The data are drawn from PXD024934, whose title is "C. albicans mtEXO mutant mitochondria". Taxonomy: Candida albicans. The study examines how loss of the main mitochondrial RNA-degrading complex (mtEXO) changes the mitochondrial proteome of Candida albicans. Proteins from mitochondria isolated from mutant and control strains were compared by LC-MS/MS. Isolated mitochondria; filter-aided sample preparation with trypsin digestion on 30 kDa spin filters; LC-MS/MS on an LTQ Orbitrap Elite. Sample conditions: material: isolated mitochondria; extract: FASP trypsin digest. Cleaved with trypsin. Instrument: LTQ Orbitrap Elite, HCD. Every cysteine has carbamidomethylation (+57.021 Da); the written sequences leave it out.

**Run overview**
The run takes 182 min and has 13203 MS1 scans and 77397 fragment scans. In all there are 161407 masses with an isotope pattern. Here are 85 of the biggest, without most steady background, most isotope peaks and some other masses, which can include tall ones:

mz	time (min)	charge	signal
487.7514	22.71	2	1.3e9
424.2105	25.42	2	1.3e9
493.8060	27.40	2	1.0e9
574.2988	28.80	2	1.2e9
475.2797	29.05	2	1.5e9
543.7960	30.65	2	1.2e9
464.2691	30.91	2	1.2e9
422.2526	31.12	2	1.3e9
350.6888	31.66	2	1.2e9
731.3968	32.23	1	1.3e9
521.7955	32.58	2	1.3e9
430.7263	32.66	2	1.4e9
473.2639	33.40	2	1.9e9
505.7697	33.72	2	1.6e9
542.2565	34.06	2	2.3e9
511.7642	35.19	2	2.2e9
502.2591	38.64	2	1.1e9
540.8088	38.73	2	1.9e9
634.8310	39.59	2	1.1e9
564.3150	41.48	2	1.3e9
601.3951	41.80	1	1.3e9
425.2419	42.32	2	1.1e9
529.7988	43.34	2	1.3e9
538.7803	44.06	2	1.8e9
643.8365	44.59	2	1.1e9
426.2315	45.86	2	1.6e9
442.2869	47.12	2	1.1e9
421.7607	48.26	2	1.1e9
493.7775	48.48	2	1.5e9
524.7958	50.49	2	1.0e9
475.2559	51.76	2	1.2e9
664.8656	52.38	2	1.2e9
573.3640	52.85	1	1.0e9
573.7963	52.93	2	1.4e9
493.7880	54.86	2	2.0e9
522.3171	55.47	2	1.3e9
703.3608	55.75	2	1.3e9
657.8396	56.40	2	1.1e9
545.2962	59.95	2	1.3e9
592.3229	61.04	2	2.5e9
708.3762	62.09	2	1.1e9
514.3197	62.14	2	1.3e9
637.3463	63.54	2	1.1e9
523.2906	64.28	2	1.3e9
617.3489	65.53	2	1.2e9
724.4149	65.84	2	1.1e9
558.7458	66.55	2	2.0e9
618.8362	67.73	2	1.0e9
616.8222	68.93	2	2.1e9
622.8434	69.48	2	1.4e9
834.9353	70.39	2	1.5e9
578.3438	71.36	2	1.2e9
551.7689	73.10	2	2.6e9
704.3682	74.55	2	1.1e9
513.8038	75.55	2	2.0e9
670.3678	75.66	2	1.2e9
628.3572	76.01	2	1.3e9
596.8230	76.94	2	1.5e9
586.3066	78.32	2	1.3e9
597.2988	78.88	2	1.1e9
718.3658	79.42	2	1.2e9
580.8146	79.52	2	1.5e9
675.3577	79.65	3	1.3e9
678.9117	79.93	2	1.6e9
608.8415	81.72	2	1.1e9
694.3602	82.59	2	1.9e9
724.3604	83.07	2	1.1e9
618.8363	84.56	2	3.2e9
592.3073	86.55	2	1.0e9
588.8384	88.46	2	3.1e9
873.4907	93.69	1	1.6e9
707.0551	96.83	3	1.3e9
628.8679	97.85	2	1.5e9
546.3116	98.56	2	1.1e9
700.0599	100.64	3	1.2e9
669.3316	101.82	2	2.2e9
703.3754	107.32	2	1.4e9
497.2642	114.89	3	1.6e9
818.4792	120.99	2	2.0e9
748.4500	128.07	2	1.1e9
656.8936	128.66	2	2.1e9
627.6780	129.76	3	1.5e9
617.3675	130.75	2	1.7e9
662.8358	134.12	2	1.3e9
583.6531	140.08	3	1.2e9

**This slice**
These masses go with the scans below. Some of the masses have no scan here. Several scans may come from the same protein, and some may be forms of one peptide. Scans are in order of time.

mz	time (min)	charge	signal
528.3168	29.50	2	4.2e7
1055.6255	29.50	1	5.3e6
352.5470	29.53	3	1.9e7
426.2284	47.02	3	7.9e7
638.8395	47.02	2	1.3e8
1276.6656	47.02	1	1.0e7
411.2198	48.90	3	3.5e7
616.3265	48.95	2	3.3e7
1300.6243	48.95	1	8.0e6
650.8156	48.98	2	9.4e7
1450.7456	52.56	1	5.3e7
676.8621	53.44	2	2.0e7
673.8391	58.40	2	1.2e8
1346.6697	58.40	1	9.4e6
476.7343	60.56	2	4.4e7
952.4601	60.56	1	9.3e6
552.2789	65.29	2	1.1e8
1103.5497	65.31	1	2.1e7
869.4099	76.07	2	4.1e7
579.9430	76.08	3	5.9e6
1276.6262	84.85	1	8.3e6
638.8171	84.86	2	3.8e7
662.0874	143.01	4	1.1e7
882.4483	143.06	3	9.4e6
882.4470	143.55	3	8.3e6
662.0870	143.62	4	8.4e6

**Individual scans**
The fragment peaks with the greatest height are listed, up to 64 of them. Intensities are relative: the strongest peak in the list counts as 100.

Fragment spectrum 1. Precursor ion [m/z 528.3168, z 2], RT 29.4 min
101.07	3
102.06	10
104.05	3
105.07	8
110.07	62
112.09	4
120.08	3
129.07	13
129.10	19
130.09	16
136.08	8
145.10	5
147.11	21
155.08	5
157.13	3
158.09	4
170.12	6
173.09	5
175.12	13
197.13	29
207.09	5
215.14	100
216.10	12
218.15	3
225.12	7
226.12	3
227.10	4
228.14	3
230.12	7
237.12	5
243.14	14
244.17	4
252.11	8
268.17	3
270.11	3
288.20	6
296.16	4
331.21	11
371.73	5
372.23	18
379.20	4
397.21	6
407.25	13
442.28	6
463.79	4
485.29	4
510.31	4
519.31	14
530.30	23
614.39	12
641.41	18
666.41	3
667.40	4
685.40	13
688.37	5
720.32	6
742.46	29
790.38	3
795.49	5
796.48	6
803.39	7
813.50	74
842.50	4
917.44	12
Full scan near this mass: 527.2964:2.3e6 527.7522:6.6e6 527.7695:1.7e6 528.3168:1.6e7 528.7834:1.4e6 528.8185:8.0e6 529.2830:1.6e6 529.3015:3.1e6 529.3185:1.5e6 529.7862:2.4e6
Ions assigned:
101.07,internal GA-CO
102.06,a1
112.09,immonium R-NH3
129.07,internal GA
129.10,y1-H2O
130.09,y1-NH3
145.10,internal AT-CO
147.11,y1
155.08,internal PG
173.09,internal AT
215.14,a2
218.15,y2
225.12,b2-H2O
226.12,internal PGA
243.14,b2
296.16,b3-H2O
371.73,y7²⁺
372.23,y4
397.21,b4-H2O
407.25,y8²⁺
442.28,internal ATLR
463.79,y9²⁺
519.31,p-H2O²⁺
641.41,y6
742.46,y7
795.49,y8-H2O
796.48,y8-NH3
813.50,y8
Match: EIATLRPGAK
Assignment confidence: 0.99
Other possibilities: none close
From: 2,4-dienoyl-CoA reductase [(3E)-enoyl-CoA-producing] (SPS20, Q59SL5)
Apparently also in the isolation window: HNDLEDVGR, charge 2, m/z 527.75; its peaks: y1 175.12, b2 252.11, y3 331.21, y6 688.37, y7 803.39, y8 917.44

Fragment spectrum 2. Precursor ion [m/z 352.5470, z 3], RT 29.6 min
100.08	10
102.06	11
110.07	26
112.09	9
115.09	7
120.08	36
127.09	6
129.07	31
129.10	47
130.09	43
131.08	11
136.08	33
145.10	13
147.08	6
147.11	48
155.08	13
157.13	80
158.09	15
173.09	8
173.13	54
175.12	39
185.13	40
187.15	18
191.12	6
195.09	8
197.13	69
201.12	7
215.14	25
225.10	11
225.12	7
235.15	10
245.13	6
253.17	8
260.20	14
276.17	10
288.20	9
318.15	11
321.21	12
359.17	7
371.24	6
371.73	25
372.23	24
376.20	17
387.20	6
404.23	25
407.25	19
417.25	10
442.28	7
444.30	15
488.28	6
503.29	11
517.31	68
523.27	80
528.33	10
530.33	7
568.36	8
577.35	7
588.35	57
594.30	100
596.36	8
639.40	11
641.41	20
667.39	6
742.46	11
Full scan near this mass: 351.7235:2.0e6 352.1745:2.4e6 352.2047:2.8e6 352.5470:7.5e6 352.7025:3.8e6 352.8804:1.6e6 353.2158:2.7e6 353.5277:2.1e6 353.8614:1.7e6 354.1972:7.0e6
The same neutral mass as scan 1, at another charge and at about the same time. The peaks in common include that scan's y1, y4, y6, y7, y7²⁺ and y8²⁺.
Ions assigned:
102.06,a1
112.09,immonium R-NH3
129.10,y1-H2O
130.09,y1-NH3
147.11,y1
201.12,y2-NH3
215.14,a2
225.12,b2-H2O
321.21,y6²⁺
371.73,y7²⁺
372.23,y4
407.25,y8²⁺
528.33,y5
641.41,y6
742.46,y7
Match: EIATLRPGAK
Assignment confidence: 0.99
Other possibilities: none close
From: 2,4-dienoyl-CoA reductase [(3E)-enoyl-CoA-producing] (SPS20, Q59SL5)

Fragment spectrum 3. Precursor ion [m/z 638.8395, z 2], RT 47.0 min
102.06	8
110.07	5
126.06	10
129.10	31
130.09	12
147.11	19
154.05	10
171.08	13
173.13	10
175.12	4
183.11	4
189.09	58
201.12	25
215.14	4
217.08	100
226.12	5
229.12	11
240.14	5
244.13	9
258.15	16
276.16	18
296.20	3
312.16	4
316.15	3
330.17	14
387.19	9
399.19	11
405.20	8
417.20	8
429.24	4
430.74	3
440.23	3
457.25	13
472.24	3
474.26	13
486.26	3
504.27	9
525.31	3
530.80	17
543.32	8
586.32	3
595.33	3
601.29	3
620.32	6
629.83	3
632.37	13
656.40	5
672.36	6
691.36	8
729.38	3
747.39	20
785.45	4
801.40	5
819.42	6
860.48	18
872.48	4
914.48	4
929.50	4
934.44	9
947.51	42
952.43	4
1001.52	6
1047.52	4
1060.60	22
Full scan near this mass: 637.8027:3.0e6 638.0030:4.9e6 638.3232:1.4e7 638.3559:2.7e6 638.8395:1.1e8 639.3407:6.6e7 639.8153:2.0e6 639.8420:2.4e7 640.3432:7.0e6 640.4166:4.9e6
Ions assigned:
102.06,immonium E
129.10,y1-H2O
130.09,y1-NH3
147.11,y1
173.13,internal LS-CO
183.11,internal LS-H2O
189.09,a2
201.12,internal LS
217.08,b2
244.13,internal DK
258.15,y2-H2O
276.16,y2
312.16,b3-H2O
316.15,internal SLD
330.17,b3
387.19,y3-H2O
399.19,b4-H2O
405.20,y3
417.20,b4
429.24,internal LSLD
430.74,y7²⁺
472.24,internal DKVE
474.26,y8²⁺
486.26,y4-H2O
504.27,y4
530.80,y9²⁺
586.32,y10-H2O²⁺
595.33,y10²⁺
629.83,p-H2O²⁺
632.37,y5
729.38,y6-H2O
747.39,y6
860.48,y7
872.48,b8
929.50,y8-H2O
947.51,y8
1001.52,b9
1060.60,y9
Match: SELSLDKVEEK
Assignment confidence: 0.99
Other possibilities: none close
From: Mitochondrial import inner membrane translocase subunit TIM16 (PAM16, Q59ZW9)
Apparently also in the isolation window: EVIDQAYPGQR, charge 2, m/z 638.32; its peaks: y1 175.12, b2 229.12, y4 457.25, y5 620.32, y6 691.36, y7 819.42, y8 934.44, y9 1047.52

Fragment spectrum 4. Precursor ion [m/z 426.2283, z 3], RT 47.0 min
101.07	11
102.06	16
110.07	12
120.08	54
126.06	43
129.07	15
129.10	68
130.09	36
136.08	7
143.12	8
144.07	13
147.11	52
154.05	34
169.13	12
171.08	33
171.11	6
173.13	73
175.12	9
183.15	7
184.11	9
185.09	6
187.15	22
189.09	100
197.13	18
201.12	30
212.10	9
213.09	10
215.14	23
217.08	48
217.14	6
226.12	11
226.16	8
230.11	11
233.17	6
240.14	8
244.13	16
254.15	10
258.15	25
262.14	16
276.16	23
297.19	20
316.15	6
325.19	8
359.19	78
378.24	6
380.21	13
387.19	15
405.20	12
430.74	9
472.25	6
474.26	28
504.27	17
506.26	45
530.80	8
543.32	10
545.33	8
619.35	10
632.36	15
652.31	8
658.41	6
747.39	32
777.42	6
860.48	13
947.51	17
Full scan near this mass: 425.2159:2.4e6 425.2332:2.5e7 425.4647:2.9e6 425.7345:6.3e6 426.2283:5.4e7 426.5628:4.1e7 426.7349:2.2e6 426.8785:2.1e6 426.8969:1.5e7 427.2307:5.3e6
The same neutral mass as scan 3, in a different charge state and at about the same time. Shared peaks include that scan's y4, y5, y6, y7, y7²⁺, y8, y8²⁺ and y9²⁺.
Ions assigned:
102.06,immonium E
129.10,y1-H2O
130.09,y1-NH3
147.11,y1
189.09,a2
217.08,b2
258.15,y2-H2O
276.16,y2
316.15,internal SLD
387.19,y3-H2O
405.20,y3
430.74,y7²⁺
474.26,y8²⁺
504.27,y4
530.80,y9²⁺
632.36,y5
747.39,y6
860.48,y7
947.51,y8
Match: SELSLDKVEEK
Assignment confidence: 0.99
Other possibilities: none close
From: Mitochondrial import inner membrane translocase subunit TIM16 (PAM16, Q59ZW9)

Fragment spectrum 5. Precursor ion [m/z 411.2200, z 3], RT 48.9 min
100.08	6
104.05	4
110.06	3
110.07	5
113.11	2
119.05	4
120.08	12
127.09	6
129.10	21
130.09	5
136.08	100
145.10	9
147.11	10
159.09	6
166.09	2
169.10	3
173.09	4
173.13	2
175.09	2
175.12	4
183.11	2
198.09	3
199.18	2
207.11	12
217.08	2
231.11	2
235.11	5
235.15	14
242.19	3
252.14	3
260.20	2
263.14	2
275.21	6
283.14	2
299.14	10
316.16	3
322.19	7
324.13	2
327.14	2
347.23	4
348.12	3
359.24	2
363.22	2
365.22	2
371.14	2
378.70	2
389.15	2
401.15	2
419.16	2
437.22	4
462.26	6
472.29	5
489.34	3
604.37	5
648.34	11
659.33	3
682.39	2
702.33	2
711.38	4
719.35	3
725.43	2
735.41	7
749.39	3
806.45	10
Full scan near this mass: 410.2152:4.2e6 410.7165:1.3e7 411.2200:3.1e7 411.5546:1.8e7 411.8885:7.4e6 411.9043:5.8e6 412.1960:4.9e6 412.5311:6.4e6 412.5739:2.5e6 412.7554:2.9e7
Ions assigned:
104.05,immonium M
129.10,y1-H2O
130.09,y1-NH3
136.08,immonium Y
147.11,y1
207.11,internal YA-CO
217.08,internal DT
235.11,internal YA
235.15,a2
242.19,internal LK
263.14,b2
275.21,y2
299.14,internal YY-CO
327.14,internal YY
348.12,internal MDT
419.16,internal AMDT
489.34,y4
604.37,y5
735.41,y6
806.45,y7
Match: VYYAMDTLKK
Assignment confidence: 0.99
Other possibilities: none close
From: Mitochondrial import inner membrane translocase subunit TIM16 (PAM16, Q59ZW9)
Apparently also in the isolation window: ATWDSIK, charge 2, m/z 410.72; its peaks: b2 173.09, y2 260.20, y3 347.23, y4 462.26, y5 648.34, y6 749.39

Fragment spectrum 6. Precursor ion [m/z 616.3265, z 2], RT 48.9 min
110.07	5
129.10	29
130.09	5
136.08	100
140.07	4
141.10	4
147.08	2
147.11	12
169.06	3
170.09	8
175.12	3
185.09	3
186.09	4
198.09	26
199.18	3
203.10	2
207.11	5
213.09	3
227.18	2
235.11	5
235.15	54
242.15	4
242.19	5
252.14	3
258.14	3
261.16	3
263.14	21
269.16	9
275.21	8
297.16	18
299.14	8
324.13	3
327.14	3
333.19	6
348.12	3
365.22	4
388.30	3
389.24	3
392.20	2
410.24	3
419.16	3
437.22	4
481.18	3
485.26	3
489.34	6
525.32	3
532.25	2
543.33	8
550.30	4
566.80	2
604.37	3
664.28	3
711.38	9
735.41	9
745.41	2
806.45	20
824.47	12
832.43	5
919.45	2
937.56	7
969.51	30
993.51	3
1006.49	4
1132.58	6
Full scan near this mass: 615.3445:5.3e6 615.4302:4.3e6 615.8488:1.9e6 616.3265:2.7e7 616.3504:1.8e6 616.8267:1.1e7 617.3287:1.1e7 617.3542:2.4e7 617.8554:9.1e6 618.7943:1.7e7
The same neutral mass as scan 5, at another charge and at about the same time. The peaks in common include scan 5's b2, y1, y2, y4, y5, y6 and y7.
Ions assigned:
129.10,y1-H2O
130.09,y1-NH3
136.08,immonium Y
147.11,y1
207.11,internal YA-CO
235.11,internal YA
235.15,a2
242.19,internal LK
263.14,b2
275.21,y2
299.14,internal YY-CO
327.14,internal YY
348.12,internal MDT
419.16,internal AMDT
481.18,internal YAMD
485.26,y8²⁺
489.34,y4
566.80,y9²⁺
604.37,y5
735.41,y6
806.45,y7
969.51,y8
1132.58,y9
Match: VYYAMDTLKK
Assignment confidence: 0.99
Other possibilities: none close
From: Mitochondrial import inner membrane translocase subunit TIM16 (PAM16, Q59ZW9)

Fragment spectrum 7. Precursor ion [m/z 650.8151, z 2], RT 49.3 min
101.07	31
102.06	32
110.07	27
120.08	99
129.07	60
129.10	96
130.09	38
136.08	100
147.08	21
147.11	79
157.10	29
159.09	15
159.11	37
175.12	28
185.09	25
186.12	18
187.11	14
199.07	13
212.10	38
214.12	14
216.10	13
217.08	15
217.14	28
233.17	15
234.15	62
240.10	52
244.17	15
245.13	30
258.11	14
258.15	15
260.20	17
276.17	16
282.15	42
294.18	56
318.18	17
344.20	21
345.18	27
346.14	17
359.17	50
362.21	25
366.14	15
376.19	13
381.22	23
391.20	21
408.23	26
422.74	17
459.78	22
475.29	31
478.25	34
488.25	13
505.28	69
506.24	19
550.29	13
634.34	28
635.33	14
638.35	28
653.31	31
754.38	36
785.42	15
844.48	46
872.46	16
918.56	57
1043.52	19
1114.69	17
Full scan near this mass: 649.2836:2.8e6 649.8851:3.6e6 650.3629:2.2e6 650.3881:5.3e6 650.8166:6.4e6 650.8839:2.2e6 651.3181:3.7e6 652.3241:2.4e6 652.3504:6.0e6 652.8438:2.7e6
Ions assigned:
101.07,immonium Q
102.06,a1
120.08,immonium F
129.10,y1-H2O
130.09,y1-NH3
136.08,immonium Y
147.11,y1
234.15,y2
240.10,b2-H2O
258.11,b2
344.20,y3-H2O
345.18,y3-NH3
362.21,y3
475.29,y4
638.35,y5
785.42,y6
872.46,y7
1043.52,y9
Match: EQGNSFYLQSK
Assignment confidence: 0.99
Other possibilities: none close
From: Mitochondrial import inner membrane translocase subunit TIM16 (PAM16, Q59ZW9)

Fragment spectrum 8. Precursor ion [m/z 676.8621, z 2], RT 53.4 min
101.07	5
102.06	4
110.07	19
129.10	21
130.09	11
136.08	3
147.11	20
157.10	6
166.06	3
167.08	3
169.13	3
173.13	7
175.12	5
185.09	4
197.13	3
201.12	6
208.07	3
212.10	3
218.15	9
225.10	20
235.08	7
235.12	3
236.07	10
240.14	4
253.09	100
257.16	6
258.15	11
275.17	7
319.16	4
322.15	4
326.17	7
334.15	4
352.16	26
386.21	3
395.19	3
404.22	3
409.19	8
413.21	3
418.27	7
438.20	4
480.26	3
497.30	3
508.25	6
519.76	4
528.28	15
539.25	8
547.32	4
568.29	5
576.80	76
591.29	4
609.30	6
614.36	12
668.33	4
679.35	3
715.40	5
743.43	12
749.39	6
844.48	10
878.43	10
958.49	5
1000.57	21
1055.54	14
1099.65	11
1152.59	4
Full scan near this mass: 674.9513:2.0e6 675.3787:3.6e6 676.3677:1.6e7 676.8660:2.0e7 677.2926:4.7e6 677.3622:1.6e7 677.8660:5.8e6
Ions assigned:
101.07,immonium Q
102.06,immonium E
129.10,y1-H2O
130.09,y1-NH3
147.11,y1
173.13,a2
201.12,b2
257.16,y2-H2O
258.15,y2-NH3
275.17,y2
386.21,y3-H2O
404.22,y3
438.20,internal PPNE
519.76,y9-NH3²⁺
528.28,y9²⁺
539.25,internal PPNET
568.29,y10-NH3²⁺
576.80,y10²⁺
614.36,y5
715.40,y6
958.49,y8
1055.54,y9
1152.59,y10
Match: LSPPNETPLEQK
Assignment confidence: 0.99
Other possibilities: none close
From: 2,4-dienoyl-CoA reductase [(3E)-enoyl-CoA-producing] (SPS20, Q59SL5)

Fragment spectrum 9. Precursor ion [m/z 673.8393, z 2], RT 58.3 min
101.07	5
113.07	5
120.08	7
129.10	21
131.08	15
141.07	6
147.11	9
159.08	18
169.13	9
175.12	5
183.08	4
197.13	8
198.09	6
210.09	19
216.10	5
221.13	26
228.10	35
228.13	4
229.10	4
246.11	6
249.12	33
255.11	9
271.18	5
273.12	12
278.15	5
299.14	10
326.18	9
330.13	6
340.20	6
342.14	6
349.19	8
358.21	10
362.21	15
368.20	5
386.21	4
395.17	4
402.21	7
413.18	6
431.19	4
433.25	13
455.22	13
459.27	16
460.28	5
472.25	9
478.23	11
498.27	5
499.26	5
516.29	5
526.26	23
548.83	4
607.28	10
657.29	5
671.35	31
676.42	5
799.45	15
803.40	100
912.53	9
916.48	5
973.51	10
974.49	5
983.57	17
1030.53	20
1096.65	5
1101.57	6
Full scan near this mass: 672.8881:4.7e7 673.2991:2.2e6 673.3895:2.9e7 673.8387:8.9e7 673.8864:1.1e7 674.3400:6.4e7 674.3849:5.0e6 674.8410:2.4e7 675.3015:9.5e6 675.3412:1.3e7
Ions assigned:
129.10,y1-H2O
131.08,a2
141.07,b2-H2O
147.11,y1
159.08,b2
169.13,internal PV-CO
197.13,internal PV
198.09,internal SAG-H2O
216.10,internal SAG
228.10,b3-H2O
246.11,b3
273.12,internal SAGG
278.15,y2
299.14,b4-H2O
326.18,internal PVE
330.13,internal EEA
349.19,y3
402.21,y7²⁺
413.18,b6-H2O
431.19,b6
455.22,internal PVEE
478.23,y4
526.26,internal PVEEA
607.28,y5
657.29,internal PVEEAM
803.40,y7
916.48,y8
973.51,y9
1030.53,y10
1101.57,y11
Match: ASSAGGIPVEEAMK
Assignment confidence: 0.99
Other possibilities: none close
From: Mitochondrial import inner membrane translocase subunit TIM16 (PAM16, Q59ZW9)

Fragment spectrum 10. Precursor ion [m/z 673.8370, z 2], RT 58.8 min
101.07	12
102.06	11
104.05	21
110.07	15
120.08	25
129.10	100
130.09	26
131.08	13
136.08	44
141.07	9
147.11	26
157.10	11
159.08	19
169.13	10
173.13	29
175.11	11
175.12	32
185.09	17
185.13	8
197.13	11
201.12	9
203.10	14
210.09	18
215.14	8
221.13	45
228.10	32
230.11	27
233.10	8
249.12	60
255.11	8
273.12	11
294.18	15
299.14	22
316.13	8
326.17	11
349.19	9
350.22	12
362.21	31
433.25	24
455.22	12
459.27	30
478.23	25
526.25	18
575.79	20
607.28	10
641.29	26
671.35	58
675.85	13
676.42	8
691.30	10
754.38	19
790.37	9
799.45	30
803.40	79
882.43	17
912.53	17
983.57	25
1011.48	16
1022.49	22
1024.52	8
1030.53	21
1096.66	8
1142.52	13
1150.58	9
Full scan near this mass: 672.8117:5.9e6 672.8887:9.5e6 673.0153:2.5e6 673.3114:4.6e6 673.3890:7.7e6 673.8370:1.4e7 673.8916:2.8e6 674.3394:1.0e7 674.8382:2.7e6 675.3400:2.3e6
The same precursor as scan 9. Recurring here: that scan's b2, y1, y3, y4, y5, y7 and y10.
Ions assigned:
102.06,immonium E
104.05,immonium M
129.10,y1-H2O
130.09,y1-NH3
131.08,a2
141.07,b2-H2O
147.11,y1
159.08,b2
228.10,b3-H2O
273.12,internal SAGG
299.14,b4-H2O
326.17,internal PVE
349.19,y3
455.22,internal PVEE
478.23,y4
526.25,internal PVEEA
607.28,y5
803.40,y7
1030.53,y10
Match: ASSAGGIPVEEAMK
Assignment confidence: 0.99
Other possibilities: none close
From: Mitochondrial import inner membrane translocase subunit TIM16 (PAM16, Q59ZW9)

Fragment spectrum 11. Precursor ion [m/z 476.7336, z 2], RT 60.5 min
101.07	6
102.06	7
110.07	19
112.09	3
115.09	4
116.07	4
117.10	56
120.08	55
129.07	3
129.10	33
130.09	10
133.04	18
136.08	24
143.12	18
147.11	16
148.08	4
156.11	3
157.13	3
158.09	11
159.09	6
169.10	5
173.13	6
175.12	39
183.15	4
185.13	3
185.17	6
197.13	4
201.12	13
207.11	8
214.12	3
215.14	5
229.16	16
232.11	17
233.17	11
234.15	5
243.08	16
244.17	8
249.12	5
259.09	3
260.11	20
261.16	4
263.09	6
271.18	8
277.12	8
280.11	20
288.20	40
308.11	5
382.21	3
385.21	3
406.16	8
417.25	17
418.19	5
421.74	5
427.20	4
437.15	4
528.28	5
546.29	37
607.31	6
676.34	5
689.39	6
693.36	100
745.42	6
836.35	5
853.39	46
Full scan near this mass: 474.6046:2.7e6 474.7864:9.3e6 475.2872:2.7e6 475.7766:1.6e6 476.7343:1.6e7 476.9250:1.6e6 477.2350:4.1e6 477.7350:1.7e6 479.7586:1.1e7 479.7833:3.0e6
Ions assigned:
102.06,immonium E
112.09,immonium R-NH3
120.08,immonium F
133.04,immonium C(cam)
158.09,y1-NH3
175.12,y1
232.11,a2
249.12,internal FE-CO
259.09,internal EE
260.11,b2
271.18,y2-NH3
277.12,internal FE
280.11,internal CF-CO
288.20,y2
308.11,internal CF
406.16,internal FEE
417.25,y3
418.19,y6-H2O²⁺
427.20,y6²⁺
437.15,internal CFE
528.28,y4-H2O
546.29,y4
676.34,y5-NH3
693.36,y5
853.39,y6
Match: VCFEELR
Assignment confidence: 0.99
Other possibilities: none close
From: 2,4-dienoyl-CoA reductase [(3E)-enoyl-CoA-producing] (SPS20, Q59SL5)

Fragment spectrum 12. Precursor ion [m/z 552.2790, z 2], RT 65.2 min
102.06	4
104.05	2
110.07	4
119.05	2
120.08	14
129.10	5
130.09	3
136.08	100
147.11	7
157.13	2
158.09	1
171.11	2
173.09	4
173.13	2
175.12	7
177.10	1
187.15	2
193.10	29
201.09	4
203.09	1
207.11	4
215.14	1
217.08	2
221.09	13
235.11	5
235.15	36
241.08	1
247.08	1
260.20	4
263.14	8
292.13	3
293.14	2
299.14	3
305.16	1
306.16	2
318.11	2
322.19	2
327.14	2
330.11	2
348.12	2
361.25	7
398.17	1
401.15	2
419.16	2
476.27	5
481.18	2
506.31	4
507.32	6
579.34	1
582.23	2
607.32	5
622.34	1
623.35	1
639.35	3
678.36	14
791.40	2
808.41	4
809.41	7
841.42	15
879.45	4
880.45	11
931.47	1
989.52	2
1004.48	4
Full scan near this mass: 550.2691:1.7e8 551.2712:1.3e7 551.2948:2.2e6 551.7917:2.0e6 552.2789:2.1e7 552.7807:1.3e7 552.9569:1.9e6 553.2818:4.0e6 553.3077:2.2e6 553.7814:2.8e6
Compared with scan 5, the neutral mass is about 128.09 Da lighter. Shared peaks include that scan's b2 and y1. Moved by the same mass: scan 5's y4 to 361.25 (y3 here), y5 to 476.27 (y4 here), y6 to 607.32 (y5 here), y7 to 678.36 (y6 here).
Ions assigned:
104.05,immonium M
129.10,y1-H2O
130.09,y1-NH3
136.08,immonium Y
147.11,y1
187.15,internal TL-CO
203.09,internal AM
207.11,internal YA-CO
215.14,internal TL
217.08,internal DT
235.11,internal YA
235.15,a2
247.08,internal MD
260.20,y2
263.14,b2
299.14,internal YY-CO
318.11,internal AMD
327.14,internal YY
330.11,internal MDT-H2O
348.12,internal MDT
361.25,y3
398.17,internal YYA
419.16,internal AMDT
476.27,y4
481.18,internal YAMD
607.32,y5
678.36,y6
841.42,y7
1004.48,y8
Match: VYYAMDTLK
Assignment confidence: 0.99
Other possibilities: none close
From: Mitochondrial import inner membrane translocase subunit TIM16 (PAM16, Q59ZW9)

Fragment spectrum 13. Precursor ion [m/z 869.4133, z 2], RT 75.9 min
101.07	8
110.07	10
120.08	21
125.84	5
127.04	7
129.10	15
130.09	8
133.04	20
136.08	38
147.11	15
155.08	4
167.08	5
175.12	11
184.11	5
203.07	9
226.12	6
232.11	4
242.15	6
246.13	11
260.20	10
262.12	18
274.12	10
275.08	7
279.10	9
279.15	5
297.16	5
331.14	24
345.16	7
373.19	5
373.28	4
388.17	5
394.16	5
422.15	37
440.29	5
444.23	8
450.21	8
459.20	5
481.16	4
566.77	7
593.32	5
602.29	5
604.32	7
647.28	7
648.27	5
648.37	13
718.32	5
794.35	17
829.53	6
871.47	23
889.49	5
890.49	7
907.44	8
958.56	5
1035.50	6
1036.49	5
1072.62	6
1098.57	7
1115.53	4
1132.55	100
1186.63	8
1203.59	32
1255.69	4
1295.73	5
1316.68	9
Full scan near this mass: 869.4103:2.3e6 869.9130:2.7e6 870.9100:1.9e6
Ions assigned:
120.08,immonium F
133.04,immonium C(cam)
155.08,internal PG
175.12,y1
226.12,internal APG
242.15,internal GAI
246.13,internal CI-CO
262.12,b2
274.12,internal CI
275.08,internal NC
297.16,internal APGA
345.16,internal CIA
388.17,internal NCI
394.16,a3
422.15,b3
450.21,y4
459.20,internal NCIA
566.77,y12²⁺
602.29,y13²⁺
794.35,y8
907.44,y9
1035.50,y11
1115.53,y12-NH3
1132.55,y12
1203.59,y13
1316.68,y14
Match: FNCIAPGAIGGTEGMSR
Assignment confidence: 0.99
Other possibilities: none close
From: 2,4-dienoyl-CoA reductase [(3E)-enoyl-CoA-producing] (SPS20, Q59SL5)

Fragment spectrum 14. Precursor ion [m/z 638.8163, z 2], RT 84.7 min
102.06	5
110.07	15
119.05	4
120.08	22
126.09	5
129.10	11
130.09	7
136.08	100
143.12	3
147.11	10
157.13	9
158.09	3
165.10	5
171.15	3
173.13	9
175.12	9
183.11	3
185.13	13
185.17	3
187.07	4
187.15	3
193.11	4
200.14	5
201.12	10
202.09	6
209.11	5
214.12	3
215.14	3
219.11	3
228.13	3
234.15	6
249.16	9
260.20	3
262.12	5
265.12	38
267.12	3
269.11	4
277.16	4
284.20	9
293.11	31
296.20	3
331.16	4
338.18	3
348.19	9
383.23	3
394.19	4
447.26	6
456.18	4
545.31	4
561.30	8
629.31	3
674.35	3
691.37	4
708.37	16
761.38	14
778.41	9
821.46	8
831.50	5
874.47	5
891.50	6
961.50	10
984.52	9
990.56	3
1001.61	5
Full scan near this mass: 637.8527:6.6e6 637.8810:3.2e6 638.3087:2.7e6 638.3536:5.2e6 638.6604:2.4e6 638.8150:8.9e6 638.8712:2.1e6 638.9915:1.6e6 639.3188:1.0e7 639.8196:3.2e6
Ions assigned:
102.06,immonium E
120.08,immonium F
129.10,y1-H2O
130.09,y1-NH3
136.08,immonium Y
147.11,y1
214.12,internal NV
234.15,y2
249.16,internal YL-CO
262.12,internal FN
265.12,a2
277.16,internal YL
293.11,b2
331.16,y3-NH3
348.19,y3
447.26,y4
456.18,b3
561.30,y5
708.37,y6
821.46,y7
984.52,y8
Match: YEYLFNVNSK
Assignment confidence: 0.99
Other possibilities: none close
From: Mitochondrial import inner membrane translocase subunit TIM16 (PAM16, Q59ZW9)

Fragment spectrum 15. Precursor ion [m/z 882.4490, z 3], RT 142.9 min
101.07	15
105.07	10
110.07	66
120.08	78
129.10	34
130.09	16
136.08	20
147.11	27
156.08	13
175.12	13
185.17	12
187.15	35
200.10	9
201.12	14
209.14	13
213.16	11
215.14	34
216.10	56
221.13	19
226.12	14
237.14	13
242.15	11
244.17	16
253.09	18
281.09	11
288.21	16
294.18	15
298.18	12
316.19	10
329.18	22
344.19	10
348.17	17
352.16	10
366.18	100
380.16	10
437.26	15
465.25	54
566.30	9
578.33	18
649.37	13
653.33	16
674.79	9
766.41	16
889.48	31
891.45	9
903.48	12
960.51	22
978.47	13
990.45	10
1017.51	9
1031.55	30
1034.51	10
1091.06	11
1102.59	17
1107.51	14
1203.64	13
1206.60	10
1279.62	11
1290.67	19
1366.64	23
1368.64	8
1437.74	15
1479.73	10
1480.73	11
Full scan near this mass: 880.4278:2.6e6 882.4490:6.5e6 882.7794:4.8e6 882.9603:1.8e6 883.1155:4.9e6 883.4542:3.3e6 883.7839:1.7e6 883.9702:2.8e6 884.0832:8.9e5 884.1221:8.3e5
Ions assigned:
110.07,immonium H
120.08,immonium F
129.10,y1-H2O
130.09,y1-NH3
147.11,y1
185.17,internal VI-CO
200.10,internal AGA
201.12,a2
209.14,internal HV-CO
213.16,internal VI
237.14,internal HV
242.15,internal IAG
253.09,internal DH
294.18,y2
348.17,b3-H2O
352.16,internal DHV
366.18,b3
437.26,a4
465.25,b4
566.30,y5
578.33,b5
649.37,b6
653.33,y6
766.41,y7
903.48,y8
1017.51,y9
1034.51,y20²⁺
1091.06,y21²⁺
1279.62,y11
1366.64,y12
1479.73,y13
1480.73,y13 iso1
Match: IDHVIAGAAGNFLSDFNHLSSNAFK
Assignment confidence: 0.99
Other possibilities: none close
From: 2,4-dienoyl-CoA reductase [(3E)-enoyl-CoA-producing] (SPS20, Q59SL5)

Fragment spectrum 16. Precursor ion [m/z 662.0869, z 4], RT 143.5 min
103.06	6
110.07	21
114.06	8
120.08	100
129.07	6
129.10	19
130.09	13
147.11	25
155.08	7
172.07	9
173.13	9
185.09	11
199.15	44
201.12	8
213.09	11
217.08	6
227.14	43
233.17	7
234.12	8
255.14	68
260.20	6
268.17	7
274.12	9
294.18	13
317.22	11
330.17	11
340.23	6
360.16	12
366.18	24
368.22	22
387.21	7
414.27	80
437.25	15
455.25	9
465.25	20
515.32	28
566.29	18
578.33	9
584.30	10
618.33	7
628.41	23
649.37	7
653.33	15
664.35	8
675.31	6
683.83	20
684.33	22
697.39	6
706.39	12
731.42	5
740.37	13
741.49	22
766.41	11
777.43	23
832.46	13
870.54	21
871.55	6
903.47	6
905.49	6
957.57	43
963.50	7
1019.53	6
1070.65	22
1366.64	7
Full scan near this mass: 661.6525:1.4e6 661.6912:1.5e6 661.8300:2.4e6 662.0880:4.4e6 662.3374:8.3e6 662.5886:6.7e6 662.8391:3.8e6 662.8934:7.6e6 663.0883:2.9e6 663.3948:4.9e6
The same neutral mass as scan 15, in a different charge state. Shared peaks include that scan's b5, b6, y1, y2, y6, y7, y8 and y12.
Ions assigned:
110.07,immonium H
120.08,immonium F
129.10,y1-H2O
130.09,y1-NH3
147.11,y1
201.12,a2
294.18,y2
366.18,b3
465.25,b4
578.33,b5
649.37,b6
653.33,y6
675.31,y12-NH3²⁺
683.83,y12²⁺
684.33,y12²⁺ iso1
706.39,b7
740.37,y13²⁺
766.41,y7
777.43,b8
903.47,y8
905.49,b10
1019.53,b11
1366.64,y12
Match: IDHVIAGAAGNFLSDFNHLSSNAFK
Assignment confidence: 0.99
Other possibilities: none close
From: 2,4-dienoyl-CoA reductase [(3E)-enoyl-CoA-producing] (SPS20, Q59SL5)

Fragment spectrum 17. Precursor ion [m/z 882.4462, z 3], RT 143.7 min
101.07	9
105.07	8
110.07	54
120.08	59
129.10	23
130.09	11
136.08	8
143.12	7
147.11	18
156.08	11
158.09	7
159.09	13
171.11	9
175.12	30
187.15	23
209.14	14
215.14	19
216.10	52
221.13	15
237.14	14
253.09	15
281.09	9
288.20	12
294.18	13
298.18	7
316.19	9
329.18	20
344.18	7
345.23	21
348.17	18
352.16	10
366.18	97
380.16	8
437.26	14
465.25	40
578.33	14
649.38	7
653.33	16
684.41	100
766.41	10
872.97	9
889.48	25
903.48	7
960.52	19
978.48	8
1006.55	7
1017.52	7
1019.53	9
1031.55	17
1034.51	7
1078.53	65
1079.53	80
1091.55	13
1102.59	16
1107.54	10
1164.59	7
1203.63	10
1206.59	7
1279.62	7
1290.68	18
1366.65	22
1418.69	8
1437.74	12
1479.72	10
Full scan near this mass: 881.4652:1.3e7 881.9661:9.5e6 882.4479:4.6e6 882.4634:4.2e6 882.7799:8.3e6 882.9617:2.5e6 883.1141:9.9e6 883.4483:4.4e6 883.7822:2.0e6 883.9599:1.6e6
Same neutral mass as scan 16, at another charge and at about the same time. The peaks in common include scan 16's b6, b11, y1, y2, y6, y7, y8 and y12.
Ions assigned:
110.07,immonium H
120.08,immonium F
129.10,y1-H2O
130.09,y1-NH3
147.11,y1
294.18,y2
348.17,b3-H2O
352.16,internal DHV
366.18,b3
437.26,a4
465.25,b4
578.33,b5
649.38,b6
653.33,y6
766.41,y7
903.48,y8
1017.52,y9
1019.53,b11
1034.51,y20²⁺
1164.59,y10
1279.62,y11
1366.65,y12
1479.72,y13
Match: IDHVIAGAAGNFLSDFNHLSSNAFK
Assignment confidence: 0.99
Other possibilities: none close
From: 2,4-dienoyl-CoA reductase [(3E)-enoyl-CoA-producing] (SPS20, Q59SL5)

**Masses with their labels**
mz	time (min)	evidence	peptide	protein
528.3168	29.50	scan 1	EIATLRPGAK	SPS20
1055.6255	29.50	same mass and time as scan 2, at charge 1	EIATLRPGAK	SPS20
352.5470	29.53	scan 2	EIATLRPGAK	SPS20
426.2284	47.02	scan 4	SELSLDKVEEK	PAM16
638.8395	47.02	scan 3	SELSLDKVEEK	PAM16
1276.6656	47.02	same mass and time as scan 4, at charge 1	SELSLDKVEEK	PAM16
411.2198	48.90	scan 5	VYYAMDTLKK	PAM16
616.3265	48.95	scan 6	VYYAMDTLKK	PAM16
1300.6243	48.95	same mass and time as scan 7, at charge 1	EQGNSFYLQSK	PAM16
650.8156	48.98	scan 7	EQGNSFYLQSK	PAM16
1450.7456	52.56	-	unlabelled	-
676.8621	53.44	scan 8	LSPPNETPLEQK	SPS20
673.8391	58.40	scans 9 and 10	ASSAGGIPVEEAMK	PAM16
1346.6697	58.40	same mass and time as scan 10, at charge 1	ASSAGGIPVEEAMK	PAM16
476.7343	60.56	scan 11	VCFEELR	SPS20
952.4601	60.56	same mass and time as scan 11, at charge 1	VCFEELR	SPS20
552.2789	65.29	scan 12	VYYAMDTLK	PAM16
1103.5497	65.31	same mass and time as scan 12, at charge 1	VYYAMDTLK	PAM16
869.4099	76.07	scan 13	FNCIAPGAIGGTEGMSR	SPS20
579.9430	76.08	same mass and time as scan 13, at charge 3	FNCIAPGAIGGTEGMSR	SPS20
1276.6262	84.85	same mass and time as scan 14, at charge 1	YEYLFNVNSK	PAM16
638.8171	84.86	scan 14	YEYLFNVNSK	PAM16
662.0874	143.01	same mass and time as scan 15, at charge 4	IDHVIAGAAGNFLSDFNHLSSNAFK	SPS20
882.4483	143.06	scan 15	IDHVIAGAAGNFLSDFNHLSSNAFK	SPS20
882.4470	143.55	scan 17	IDHVIAGAAGNFLSDFNHLSSNAFK	SPS20
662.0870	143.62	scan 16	IDHVIAGAAGNFLSDFNHLSSNAFK	SPS20

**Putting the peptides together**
- Scans 1, 2, 8, 11, 13, 15, 16 and 17: 5 peptides of 2,4-dienoyl-CoA reductase [(3E)-enoyl-CoA-producing] (SPS20, Q59SL5). These scans cover residues 65-74, 103-127, 143-149 and 198-226 of its 290 residues.
- Scans 3, 4, 5, 6, 7, 9, 10, 12 and 14: 6 peptides of Mitochondrial import inner membrane translocase subunit TIM16 (PAM16, Q59ZW9). These scans cover residues 43-56 and 63-104 of its 121 residues.